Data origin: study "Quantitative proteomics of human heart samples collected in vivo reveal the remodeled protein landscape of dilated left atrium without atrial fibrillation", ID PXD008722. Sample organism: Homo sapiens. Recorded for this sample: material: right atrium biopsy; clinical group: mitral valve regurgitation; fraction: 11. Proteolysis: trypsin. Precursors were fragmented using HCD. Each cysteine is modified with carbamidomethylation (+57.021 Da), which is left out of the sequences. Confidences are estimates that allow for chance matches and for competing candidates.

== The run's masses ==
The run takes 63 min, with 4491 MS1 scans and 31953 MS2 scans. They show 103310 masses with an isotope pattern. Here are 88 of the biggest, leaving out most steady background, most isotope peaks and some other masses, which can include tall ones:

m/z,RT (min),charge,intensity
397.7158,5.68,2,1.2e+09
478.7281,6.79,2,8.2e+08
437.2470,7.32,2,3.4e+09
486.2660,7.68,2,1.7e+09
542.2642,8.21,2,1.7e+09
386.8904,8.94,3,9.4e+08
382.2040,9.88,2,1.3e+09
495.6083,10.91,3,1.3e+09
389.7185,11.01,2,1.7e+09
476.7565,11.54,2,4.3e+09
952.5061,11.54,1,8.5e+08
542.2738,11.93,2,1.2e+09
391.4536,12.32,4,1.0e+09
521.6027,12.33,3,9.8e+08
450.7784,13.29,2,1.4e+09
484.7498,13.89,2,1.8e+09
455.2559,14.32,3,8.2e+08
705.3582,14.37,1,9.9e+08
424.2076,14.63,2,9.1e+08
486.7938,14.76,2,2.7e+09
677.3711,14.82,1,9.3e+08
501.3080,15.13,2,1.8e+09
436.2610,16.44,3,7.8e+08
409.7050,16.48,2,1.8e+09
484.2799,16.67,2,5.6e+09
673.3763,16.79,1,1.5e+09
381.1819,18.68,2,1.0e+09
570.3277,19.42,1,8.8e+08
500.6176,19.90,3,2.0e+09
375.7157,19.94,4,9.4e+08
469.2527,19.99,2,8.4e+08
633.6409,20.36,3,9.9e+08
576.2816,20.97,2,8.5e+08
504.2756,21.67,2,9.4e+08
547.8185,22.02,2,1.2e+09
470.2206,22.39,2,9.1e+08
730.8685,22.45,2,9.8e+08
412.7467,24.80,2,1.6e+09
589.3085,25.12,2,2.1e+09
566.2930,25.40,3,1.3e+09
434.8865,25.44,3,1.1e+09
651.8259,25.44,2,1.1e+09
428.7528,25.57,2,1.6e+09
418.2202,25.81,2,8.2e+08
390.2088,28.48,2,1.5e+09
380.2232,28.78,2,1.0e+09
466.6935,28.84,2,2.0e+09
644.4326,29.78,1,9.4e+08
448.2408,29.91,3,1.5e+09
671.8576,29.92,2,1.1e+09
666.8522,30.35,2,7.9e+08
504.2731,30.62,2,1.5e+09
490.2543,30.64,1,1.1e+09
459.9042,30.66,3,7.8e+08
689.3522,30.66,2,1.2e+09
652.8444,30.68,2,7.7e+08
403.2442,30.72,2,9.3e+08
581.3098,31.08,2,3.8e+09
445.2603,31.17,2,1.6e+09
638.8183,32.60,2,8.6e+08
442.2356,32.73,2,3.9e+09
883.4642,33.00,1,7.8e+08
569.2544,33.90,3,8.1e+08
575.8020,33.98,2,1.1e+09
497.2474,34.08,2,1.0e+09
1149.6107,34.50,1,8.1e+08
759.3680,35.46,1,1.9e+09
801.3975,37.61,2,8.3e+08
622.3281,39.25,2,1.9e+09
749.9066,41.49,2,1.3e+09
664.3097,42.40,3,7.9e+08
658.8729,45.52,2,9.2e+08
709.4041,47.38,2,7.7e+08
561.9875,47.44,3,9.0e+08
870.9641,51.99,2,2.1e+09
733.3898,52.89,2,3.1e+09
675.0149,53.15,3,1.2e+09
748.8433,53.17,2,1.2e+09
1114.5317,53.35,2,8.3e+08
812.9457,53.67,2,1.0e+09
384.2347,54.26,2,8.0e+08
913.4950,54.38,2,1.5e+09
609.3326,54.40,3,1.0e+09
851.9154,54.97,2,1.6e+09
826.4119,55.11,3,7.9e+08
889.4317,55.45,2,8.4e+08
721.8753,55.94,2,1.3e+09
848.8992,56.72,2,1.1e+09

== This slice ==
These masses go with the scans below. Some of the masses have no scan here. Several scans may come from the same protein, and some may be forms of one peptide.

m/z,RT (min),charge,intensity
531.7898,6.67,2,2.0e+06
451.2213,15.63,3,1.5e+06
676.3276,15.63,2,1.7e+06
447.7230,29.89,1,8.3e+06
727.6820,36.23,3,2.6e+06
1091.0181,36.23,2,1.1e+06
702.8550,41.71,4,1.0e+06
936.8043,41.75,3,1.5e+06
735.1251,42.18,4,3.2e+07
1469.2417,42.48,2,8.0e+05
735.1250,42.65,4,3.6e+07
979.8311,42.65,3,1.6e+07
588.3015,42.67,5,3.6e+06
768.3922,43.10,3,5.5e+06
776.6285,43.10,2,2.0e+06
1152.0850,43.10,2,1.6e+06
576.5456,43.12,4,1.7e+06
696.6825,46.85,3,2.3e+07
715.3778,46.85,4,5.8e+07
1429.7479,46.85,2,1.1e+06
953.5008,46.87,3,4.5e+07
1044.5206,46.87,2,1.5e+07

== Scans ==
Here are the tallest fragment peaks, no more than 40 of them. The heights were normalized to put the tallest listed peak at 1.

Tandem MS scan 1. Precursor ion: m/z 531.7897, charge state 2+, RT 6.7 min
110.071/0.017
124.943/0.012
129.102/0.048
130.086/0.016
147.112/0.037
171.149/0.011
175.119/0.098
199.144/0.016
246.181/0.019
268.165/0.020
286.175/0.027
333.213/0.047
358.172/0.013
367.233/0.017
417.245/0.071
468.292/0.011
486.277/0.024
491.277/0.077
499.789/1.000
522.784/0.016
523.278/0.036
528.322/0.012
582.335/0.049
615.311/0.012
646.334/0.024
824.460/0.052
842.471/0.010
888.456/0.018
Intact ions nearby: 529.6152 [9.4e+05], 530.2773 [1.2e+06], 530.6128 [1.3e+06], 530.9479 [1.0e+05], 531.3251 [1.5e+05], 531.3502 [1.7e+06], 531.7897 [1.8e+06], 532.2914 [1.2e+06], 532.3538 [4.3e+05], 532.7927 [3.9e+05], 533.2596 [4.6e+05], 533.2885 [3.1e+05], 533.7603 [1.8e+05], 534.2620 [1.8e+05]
Matches: {"KVRM(ox)DLER": 0.90}
Marked peaks: 175.119 = y1+; 417.245 = y3+; 499.789 = precursor-CH4SO++; 522.784 = precursor-H2O++; 523.278 = precursor-NH3++; 582.335 = b5-CH4SO+; 615.311 = y5-CH4SO+; 646.334 = b5+; 824.460 = b7-CH4SO+; 888.456 = b7+

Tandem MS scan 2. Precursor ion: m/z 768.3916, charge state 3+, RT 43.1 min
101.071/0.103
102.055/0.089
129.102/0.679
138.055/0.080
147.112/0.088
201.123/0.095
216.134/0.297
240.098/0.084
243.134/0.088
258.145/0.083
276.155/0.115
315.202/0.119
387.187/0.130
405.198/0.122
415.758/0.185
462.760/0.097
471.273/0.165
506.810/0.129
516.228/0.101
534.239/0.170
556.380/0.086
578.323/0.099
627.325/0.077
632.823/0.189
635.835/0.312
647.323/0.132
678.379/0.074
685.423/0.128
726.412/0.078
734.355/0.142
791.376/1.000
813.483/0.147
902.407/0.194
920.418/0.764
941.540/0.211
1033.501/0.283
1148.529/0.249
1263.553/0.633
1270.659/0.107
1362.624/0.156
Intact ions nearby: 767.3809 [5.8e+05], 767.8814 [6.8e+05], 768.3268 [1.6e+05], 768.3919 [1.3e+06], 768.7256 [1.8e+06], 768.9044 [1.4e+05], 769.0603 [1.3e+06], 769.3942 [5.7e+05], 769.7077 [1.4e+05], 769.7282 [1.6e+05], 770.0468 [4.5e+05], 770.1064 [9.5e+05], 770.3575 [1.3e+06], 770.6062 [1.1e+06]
Matches: {"SKVKLEQQVDDLEGSLEQ(deam)EK": 0.99}
Marked peaks: 101.071 = imm(Q); 102.055 = imm(E); 129.102 = y1-H2O+; 147.112 = y1+; 201.123 = internal SL; 216.134 = b2+; 243.134 = internal LE; 258.145 = y2-H2O+; 276.155 = y2+; 315.202 = b3+; 387.187 = y3-H2O+; 405.198 = y3+; 462.760 = b8-NH3++; 471.273 = b8++; 516.228 = y4-H2O+; 534.239 = y4+; 556.380 = b5+; 578.323 = b10++; 627.325 = b11-NH3++; 635.835 = b11++; 647.323 = y5+; 685.423 = b6+; 734.355 = y6+; 791.376 = y7+; 813.483 = b7+; 902.407 = y8-H2O+; 920.418 = y8+; 941.540 = b8+; 1033.501 = y9+; 1148.529 = y10+; 1263.553 = y11+; 1270.659 = b11+; 1362.624 = y12+

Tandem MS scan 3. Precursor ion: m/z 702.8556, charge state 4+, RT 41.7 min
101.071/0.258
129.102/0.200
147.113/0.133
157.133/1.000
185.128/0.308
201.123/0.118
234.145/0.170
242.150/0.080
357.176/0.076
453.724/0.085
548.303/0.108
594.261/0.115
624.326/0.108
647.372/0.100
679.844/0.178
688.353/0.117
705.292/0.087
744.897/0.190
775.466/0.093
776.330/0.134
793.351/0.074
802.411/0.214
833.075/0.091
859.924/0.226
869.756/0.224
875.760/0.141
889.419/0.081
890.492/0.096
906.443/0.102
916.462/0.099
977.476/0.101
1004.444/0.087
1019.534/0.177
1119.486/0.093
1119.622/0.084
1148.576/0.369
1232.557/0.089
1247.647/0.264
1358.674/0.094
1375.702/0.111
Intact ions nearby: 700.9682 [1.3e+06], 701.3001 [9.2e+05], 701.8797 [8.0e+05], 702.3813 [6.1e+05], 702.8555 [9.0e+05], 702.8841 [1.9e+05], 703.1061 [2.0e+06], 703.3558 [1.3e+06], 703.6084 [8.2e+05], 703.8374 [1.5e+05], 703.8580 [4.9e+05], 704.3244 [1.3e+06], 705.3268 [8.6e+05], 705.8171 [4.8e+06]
Matches: {"ALQEAHQQALDDLQVEEDKVNSLSK": 0.99}
Marked peaks: 101.071 = imm(Q); 129.102 = y1-H2O+; 147.113 = y1+; 157.133 = a2+; 185.128 = b2+; 201.123 = internal SL; 234.145 = y2+; 242.150 = internal LQ; 357.176 = internal DLQ; 453.724 = b8++; 548.303 = y5+; 624.326 = y11++; 647.372 = y6+; 679.844 = y12-NH3++; 688.353 = y12++; 744.897 = y13++; 775.466 = y7+; 802.411 = y14++; 859.924 = y15++; 889.419 = b8-NH3+; 890.492 = y8+; 906.443 = b8+; 916.462 = y16++; 977.476 = b9+; 1019.534 = y9+; 1148.576 = y10+; 1247.647 = y11+; 1358.674 = y12-NH3+; 1375.702 = y12+

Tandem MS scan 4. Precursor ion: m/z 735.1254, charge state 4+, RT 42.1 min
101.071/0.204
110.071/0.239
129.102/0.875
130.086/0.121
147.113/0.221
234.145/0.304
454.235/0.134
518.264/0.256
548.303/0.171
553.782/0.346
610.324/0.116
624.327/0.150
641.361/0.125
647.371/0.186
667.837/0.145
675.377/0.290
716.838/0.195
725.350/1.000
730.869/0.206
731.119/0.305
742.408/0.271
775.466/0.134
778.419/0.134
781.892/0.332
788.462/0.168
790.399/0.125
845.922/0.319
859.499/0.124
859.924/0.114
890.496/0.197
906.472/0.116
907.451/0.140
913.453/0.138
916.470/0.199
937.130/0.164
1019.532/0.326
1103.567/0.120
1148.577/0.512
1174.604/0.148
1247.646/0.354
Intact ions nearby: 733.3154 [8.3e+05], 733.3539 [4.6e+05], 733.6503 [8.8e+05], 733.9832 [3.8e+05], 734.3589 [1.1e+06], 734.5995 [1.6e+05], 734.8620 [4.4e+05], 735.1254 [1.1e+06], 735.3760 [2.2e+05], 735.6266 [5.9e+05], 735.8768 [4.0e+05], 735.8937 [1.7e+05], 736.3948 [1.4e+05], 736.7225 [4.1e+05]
Compared with scan 3, the neutral mass is about 129.08 Da heavier. The peaks in common include that scan's y7+, y8+, y9+, y10+, y11+, y11++, y15++ and y16++. Moved by the same mass, divided by the ion's charge: that scan's b8++ to 518.264 (b9++ here).
Matches: {"KALQEAHQQ(deam)ALDDLQVEEDKVNSLSK": 0.50, "KALQEAHQ(deam)QALDDLQVEEDKVNSLSK": 0.45}
Localization is not certain.
Marked peaks for the first candidate: 101.071 = imm(Q); 110.071 = imm(H); 129.102 = y1-H2O+; 130.086 = y1-NH3+; 147.113 = y1+; 234.145 = y2+; 518.264 = b9++; 548.303 = y5+; 553.782 = b10++; 610.324 = b11++; 624.327 = y11++; 641.361 = b6+; 647.371 = y6+; 667.837 = b12++; 716.838 = b13-NH3++; 725.350 = b13++; 730.869 = precursor-NH3++++; 731.119 = precursor-NH3++++ 13C; 775.466 = y7+; 778.419 = b7+; 781.892 = b14++; 845.922 = b15++; 859.924 = y15++; 890.496 = y8+; 906.472 = b8+; 913.453 = y24+++; 916.470 = y16++; 937.130 = y25+++; 1019.532 = y9+; 1148.577 = y10+; 1247.646 = y11+

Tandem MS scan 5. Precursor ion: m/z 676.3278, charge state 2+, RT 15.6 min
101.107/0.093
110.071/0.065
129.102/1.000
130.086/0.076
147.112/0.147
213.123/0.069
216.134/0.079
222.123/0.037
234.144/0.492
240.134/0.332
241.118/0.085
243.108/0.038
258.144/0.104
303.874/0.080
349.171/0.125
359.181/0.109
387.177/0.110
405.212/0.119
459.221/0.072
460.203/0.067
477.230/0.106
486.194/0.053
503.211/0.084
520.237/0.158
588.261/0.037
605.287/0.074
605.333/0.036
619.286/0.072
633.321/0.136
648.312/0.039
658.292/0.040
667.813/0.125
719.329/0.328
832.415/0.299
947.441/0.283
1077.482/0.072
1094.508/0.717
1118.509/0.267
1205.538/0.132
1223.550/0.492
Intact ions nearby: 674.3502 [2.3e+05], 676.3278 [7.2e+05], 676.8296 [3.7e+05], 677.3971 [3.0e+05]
Matches: {"KEFDINQQN(deam)SK": 0.99}
Marked peaks: 101.107 = a1+; 129.102 = y1-H2O+; 130.086 = y1-NH3+; 147.112 = y1+; 216.134 = y2-H2O+; 234.144 = y2+; 240.134 = b2-H2O+; 241.118 = b2-NH3+; 243.108 = internal NQ; 258.144 = b2+; 349.171 = y3+; 405.212 = b3+; 459.221 = y4-H2O+; 460.203 = y4-NH3+; 477.230 = y4+; 486.194 = internal NQQN(deam); 503.211 = b4-NH3+; 520.237 = b4+; 588.261 = y5-NH3+; 605.287 = y5+; 633.321 = b5+; 667.813 = precursor-NH3++; 719.329 = y6+; 832.415 = y7+; 947.441 = y8+; 1077.482 = y9-NH3+; 1094.508 = y9+; 1118.509 = b9+; 1205.538 = b10+; 1223.550 = y10+

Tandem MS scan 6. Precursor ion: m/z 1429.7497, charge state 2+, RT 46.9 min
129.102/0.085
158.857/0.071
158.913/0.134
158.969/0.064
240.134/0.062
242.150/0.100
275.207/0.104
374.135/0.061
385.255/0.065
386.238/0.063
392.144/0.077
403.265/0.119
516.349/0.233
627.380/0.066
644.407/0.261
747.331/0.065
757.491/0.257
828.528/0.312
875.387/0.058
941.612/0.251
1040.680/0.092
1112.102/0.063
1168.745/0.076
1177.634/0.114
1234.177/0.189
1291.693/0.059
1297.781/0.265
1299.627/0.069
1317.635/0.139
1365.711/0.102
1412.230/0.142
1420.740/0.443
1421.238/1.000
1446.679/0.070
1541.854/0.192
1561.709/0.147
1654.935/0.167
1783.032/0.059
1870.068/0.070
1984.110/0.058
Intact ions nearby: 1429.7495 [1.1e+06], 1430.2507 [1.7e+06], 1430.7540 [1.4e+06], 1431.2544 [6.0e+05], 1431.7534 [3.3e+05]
Matches: {"EFDINQQNSKIEDEQVLALQLQKK": 0.99}
Marked peaks: 129.102 = y1-H2O+; 242.150 = internal LQ; 275.207 = y2+; 374.135 = b3-H2O+; 385.255 = y3-H2O+; 386.238 = y3-NH3+; 392.144 = b3+; 403.265 = y3+; 516.349 = y4+; 627.380 = y5-NH3+; 644.407 = y5+; 747.331 = b6+; 757.491 = y6+; 828.528 = y7+; 875.387 = b7+; 941.612 = y8+; 1040.680 = y9+; 1112.102 = y19-NH3++; 1168.745 = y10+; 1177.634 = y20++; 1234.177 = y21++; 1291.693 = y22++; 1297.781 = y11+; 1299.627 = b11-H2O+; 1317.635 = b11+; 1420.740 = precursor-H2O++; 1421.238 = precursor-NH3++; 1446.679 = b12+; 1541.854 = y13+; 1561.709 = b13+; 1654.935 = y14+; 1783.032 = y15+; 1870.068 = y16+; 1984.110 = y17+

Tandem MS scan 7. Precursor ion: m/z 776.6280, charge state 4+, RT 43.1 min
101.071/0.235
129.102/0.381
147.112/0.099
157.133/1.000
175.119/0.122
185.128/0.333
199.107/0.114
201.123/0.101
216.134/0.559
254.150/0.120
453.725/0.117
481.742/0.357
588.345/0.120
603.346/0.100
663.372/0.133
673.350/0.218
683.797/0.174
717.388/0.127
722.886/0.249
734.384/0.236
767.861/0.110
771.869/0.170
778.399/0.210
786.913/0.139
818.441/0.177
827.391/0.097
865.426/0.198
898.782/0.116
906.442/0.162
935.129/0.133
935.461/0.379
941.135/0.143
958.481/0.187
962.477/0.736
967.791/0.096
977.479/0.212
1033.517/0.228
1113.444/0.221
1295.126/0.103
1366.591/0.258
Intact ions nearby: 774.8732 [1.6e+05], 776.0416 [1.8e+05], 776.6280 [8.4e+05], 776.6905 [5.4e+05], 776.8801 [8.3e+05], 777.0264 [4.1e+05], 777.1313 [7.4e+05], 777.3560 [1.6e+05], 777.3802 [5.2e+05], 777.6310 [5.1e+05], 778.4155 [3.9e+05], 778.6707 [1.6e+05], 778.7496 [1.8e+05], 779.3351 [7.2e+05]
Against scan 3, this peptide measures about 295.09 Da heavier. Recurring here: scan 3's b2+, b8+, b8++, b9+ and y1+. Moved by the same mass, divided by the ion's charge: scan 3's y11++ to 771.869 (y13++ here).
Matches: {"ALQEAHQQALDDLQVEEDKVNSLSKS(ph)K": 0.60, "ALQEAHQQALDDLQVEEDKVNS(ph)LSKSK": 0.20, "ALQEAHQQALDDLQVEEDKVNSLS(ph)KSK": 0.05}
Localization is not certain.
Marked peaks for the first candidate: 101.071 = imm(Q); 129.102 = y1-H2O+; 147.112 = y1+; 157.133 = a2+; 185.128 = b2+; 201.123 = internal SL; 216.134 = y2-H3PO4+; 453.725 = b8++; 673.350 = y12-H3PO4++; 722.886 = y13-H3PO4++; 771.869 = y13++; 786.913 = y14-H3PO4++; 827.391 = y14-NH3++; 906.442 = b8+; 958.481 = y17-H3PO4++; 977.479 = b9+

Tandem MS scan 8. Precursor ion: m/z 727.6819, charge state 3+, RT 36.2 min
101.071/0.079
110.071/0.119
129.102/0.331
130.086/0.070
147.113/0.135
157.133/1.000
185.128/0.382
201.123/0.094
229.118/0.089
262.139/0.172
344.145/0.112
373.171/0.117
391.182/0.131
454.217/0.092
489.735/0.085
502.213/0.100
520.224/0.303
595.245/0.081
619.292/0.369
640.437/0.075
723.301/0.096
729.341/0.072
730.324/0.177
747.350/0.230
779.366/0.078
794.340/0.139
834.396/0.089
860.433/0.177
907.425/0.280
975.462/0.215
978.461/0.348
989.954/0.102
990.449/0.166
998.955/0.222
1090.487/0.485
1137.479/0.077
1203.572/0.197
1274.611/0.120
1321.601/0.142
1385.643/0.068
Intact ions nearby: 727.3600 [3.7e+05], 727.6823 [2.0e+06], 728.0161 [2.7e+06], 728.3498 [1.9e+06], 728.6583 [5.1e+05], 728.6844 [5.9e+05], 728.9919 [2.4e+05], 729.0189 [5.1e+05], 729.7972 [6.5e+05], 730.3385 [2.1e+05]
Matches: {"ALQ(deam)EAHQQALDDLQVEEDK": 0.95}
Marked peaks: 101.071 = imm(Q); 110.071 = imm(H); 129.102 = y1-H2O+; 130.086 = y1-NH3+; 147.113 = y1+; 157.133 = a2+; 185.128 = b2+; 201.123 = internal LD-CO; 229.118 = internal LD; 262.139 = y2+; 344.145 = internal LDD; 373.171 = y3-H2O+; 391.182 = y3+; 454.217 = b8++; 489.735 = b9++; 502.213 = y4-H2O+; 520.224 = y4+; 619.292 = y5+; 729.341 = y6-H2O+; 730.324 = y6-NH3+; 747.350 = y6+; 779.366 = b7+; 834.396 = y14++; 860.433 = y7+; 907.425 = b8+; 975.462 = y8+; 978.461 = b9+; 989.954 = y17-H2O++; 990.449 = y17-NH3++; 998.955 = y17++; 1090.487 = y9+; 1203.572 = y10+; 1274.611 = y11+; 1321.601 = b12+; 1385.643 = y12-NH3+

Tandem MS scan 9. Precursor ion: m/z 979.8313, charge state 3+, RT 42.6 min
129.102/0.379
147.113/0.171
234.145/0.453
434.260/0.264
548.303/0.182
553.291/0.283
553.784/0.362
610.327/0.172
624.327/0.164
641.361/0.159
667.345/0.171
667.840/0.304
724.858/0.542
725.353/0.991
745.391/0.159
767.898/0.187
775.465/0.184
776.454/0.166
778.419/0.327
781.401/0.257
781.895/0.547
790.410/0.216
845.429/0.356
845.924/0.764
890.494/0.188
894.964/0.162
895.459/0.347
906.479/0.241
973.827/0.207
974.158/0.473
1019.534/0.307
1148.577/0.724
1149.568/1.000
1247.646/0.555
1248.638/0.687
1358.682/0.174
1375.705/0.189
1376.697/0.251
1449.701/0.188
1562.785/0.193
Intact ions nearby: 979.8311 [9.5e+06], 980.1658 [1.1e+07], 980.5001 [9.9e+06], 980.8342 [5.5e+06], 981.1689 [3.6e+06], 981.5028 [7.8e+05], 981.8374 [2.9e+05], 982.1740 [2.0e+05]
Compared with scan 3, this peptide measures about 129.08 Da heavier. Recurring here: that scan's y5+, y7+, y8+, y9+, y10+, y11+, y11++ and y12+.
Matches: {"KALQEAHQQ(deam)ALDDLQVEEDKVNSLSK": 0.85, "KALQEAHQ(deam)QALDDLQVEEDKVNSLSK": 0.05}
Localization is not certain.
Marked peaks for the first candidate: 129.102 = y1-H2O+; 147.113 = y1+; 234.145 = y2+; 434.260 = y4+; 548.303 = y5+; 553.784 = b10++; 610.327 = b11++; 624.327 = y11++; 641.361 = b6+; 667.840 = b12++; 725.353 = b13++; 775.465 = y7+; 778.419 = b7+; 781.895 = b14++; 845.924 = b15++; 890.494 = y8+; 895.459 = b16++; 906.479 = b8+; 973.827 = precursor-H2O+++; 974.158 = precursor-NH3+++; 1019.534 = y9+; 1148.577 = y10+; 1247.646 = y11+; 1248.638 = y11+ 13C; 1358.682 = y12-NH3+; 1375.705 = y12+; 1449.701 = b13+; 1562.785 = b14+

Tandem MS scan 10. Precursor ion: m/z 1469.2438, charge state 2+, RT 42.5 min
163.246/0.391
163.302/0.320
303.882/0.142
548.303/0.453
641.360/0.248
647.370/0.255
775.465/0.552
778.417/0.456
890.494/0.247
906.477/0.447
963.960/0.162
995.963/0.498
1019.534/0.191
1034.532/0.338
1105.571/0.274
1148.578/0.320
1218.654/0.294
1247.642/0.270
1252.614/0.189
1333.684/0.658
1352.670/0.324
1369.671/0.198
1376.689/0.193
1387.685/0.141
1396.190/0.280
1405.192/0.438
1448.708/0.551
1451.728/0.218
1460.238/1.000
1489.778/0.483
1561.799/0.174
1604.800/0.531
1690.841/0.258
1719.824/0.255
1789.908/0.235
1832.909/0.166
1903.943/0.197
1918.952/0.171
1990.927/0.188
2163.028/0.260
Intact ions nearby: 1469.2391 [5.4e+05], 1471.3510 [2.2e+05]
The same neutral mass as scan 9, at another charge and at about the same time. A modification may sit on another residue here, which would move the fragments between the two sites. Shared peaks include scan 9's b7+, b8+, y5+, y7+, y8+, y9+, y10+ and y11+.
Matches: {"KALQEAHQQALDDLQ(deam)VEEDKVNSLSK": 0.99}
Marked peaks: 548.303 = y5+; 641.360 = b6+; 647.370 = y6+; 775.465 = y7+; 778.417 = b7+; 890.494 = y8+; 906.477 = b8+; 1019.534 = y9+; 1034.532 = b9+; 1105.571 = b10+; 1148.578 = y10+; 1218.654 = b11+; 1247.642 = y11+; 1252.614 = b22++; 1333.684 = b12+; 1352.670 = b24++; 1369.671 = y24++; 1376.689 = y12+; 1387.685 = b25-NH3++; 1396.190 = b25++; 1405.192 = y25++; 1448.708 = b13+; 1460.238 = precursor-H2O++; 1489.778 = y13+; 1561.799 = b14+; 1604.800 = y14+; 1690.841 = b15+; 1719.824 = y15+; 1789.908 = b16+; 1832.909 = y16+; 1903.943 = y17+; 1918.952 = b17+; 2163.028 = b19+

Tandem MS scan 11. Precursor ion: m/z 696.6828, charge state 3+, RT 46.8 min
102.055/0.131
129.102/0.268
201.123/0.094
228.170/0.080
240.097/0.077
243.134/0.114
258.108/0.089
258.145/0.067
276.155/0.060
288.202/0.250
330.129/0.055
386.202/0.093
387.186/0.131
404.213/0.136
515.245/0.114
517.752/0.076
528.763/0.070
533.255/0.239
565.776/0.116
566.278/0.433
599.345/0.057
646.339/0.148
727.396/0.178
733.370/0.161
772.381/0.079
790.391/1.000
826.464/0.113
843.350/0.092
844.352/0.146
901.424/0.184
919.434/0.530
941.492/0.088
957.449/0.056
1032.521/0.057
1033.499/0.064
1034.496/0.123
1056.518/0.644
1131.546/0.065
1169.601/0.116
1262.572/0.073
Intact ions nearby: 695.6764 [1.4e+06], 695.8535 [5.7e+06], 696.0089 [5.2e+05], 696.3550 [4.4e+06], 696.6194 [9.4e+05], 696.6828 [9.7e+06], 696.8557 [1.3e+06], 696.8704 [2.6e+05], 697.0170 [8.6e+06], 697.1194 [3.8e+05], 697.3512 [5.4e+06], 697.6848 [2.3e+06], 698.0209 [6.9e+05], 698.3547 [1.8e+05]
Matches: {"VKLEQ(deam)QVDDLEGSLEQEK": 0.85, "VKLEQQ(deam)VDDLEGSLEQEK": 0.10}
Localization is not certain.
Marked peaks for the first candidate: 102.055 = imm(E); 129.102 = y1-H2O+; 201.123 = internal SL; 228.170 = b2+; 243.134 = internal LE; 258.108 = internal Q(deam)Q; 258.145 = y2-H2O+; 276.155 = y2+; 330.129 = internal VDD; 386.202 = y3-H2O+; 387.186 = y3-NH3+; 404.213 = y3+; 515.245 = y4-H2O+; 528.763 = b9++; 533.255 = y4+; 599.345 = b5+; 646.339 = y5+; 727.396 = b6+; 733.370 = y6+; 772.381 = y7-H2O+; 790.391 = y7+; 826.464 = b7+; 901.424 = y8-H2O+; 919.434 = y8+; 941.492 = b8+; 1032.521 = y9+; 1056.518 = b9+; 1169.601 = b10+; 1262.572 = y11+

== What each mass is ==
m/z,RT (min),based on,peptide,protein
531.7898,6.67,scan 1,KVRM(ox)DLER,MYH6 (or a close relative)
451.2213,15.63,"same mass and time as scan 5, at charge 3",KEFDINQQN(deam)SK,MYH6
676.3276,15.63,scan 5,KEFDINQQN(deam)SK,MYH6
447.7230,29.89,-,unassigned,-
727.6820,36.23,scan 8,ALQ(deam)EAHQQALDDLQVEEDK,MYH6
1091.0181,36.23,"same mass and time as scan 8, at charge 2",ALQ(deam)EAHQQALDDLQVEEDK,MYH6
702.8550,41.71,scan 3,ALQEAHQQALDDLQVEEDKVNSLSK,MYH6
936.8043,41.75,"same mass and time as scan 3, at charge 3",ALQEAHQQALDDLQVEEDKVNSLSK,MYH6
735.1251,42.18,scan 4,KALQEAHQQ(deam)ALDDLQVEEDKVNSLSK (site uncertain),MYH6
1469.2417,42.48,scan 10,KALQEAHQQALDDLQ(deam)VEEDKVNSLSK,MYH6
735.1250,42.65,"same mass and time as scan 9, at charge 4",KALQEAHQQ(deam)ALDDLQVEEDKVNSLSK (site uncertain),MYH6
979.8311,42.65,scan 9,KALQEAHQQ(deam)ALDDLQVEEDKVNSLSK (site uncertain),MYH6
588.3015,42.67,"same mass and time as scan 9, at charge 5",KALQEAHQQ(deam)ALDDLQVEEDKVNSLSK (site uncertain),MYH6
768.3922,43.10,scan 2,SKVKLEQQVDDLEGSLEQ(deam)EK,MYH6
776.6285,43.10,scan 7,ALQEAHQQALDDLQVEEDKVNSLSKS(ph)K (site uncertain),MYH6
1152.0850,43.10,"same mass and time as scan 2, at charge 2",SKVKLEQQVDDLEGSLEQ(deam)EK,MYH6
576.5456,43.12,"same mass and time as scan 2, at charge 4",SKVKLEQQVDDLEGSLEQ(deam)EK,MYH6
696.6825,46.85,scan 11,VKLEQ(deam)QVDDLEGSLEQEK (site uncertain),MYH6 (or a close relative)
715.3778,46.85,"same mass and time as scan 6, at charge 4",EFDINQQNSKIEDEQVLALQLQKK,MYH6
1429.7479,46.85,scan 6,EFDINQQNSKIEDEQVLALQLQKK,MYH6
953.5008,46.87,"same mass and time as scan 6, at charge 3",EFDINQQNSKIEDEQVLALQLQKK,MYH6
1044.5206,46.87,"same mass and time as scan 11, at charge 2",VKLEQ(deam)QVDDLEGSLEQEK (site uncertain),MYH6 (or a close relative)

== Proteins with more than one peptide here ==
- Scans 1, 2, 3, 4, 5, 6, 7, 8, 9, 10 and 11: 9 peptides of Myosin-6 (MYH6, P13533). These scans cover residues 999-1052 and 1085-1109 of its 1939 residues. 2 of the peptides could also come from a close relative.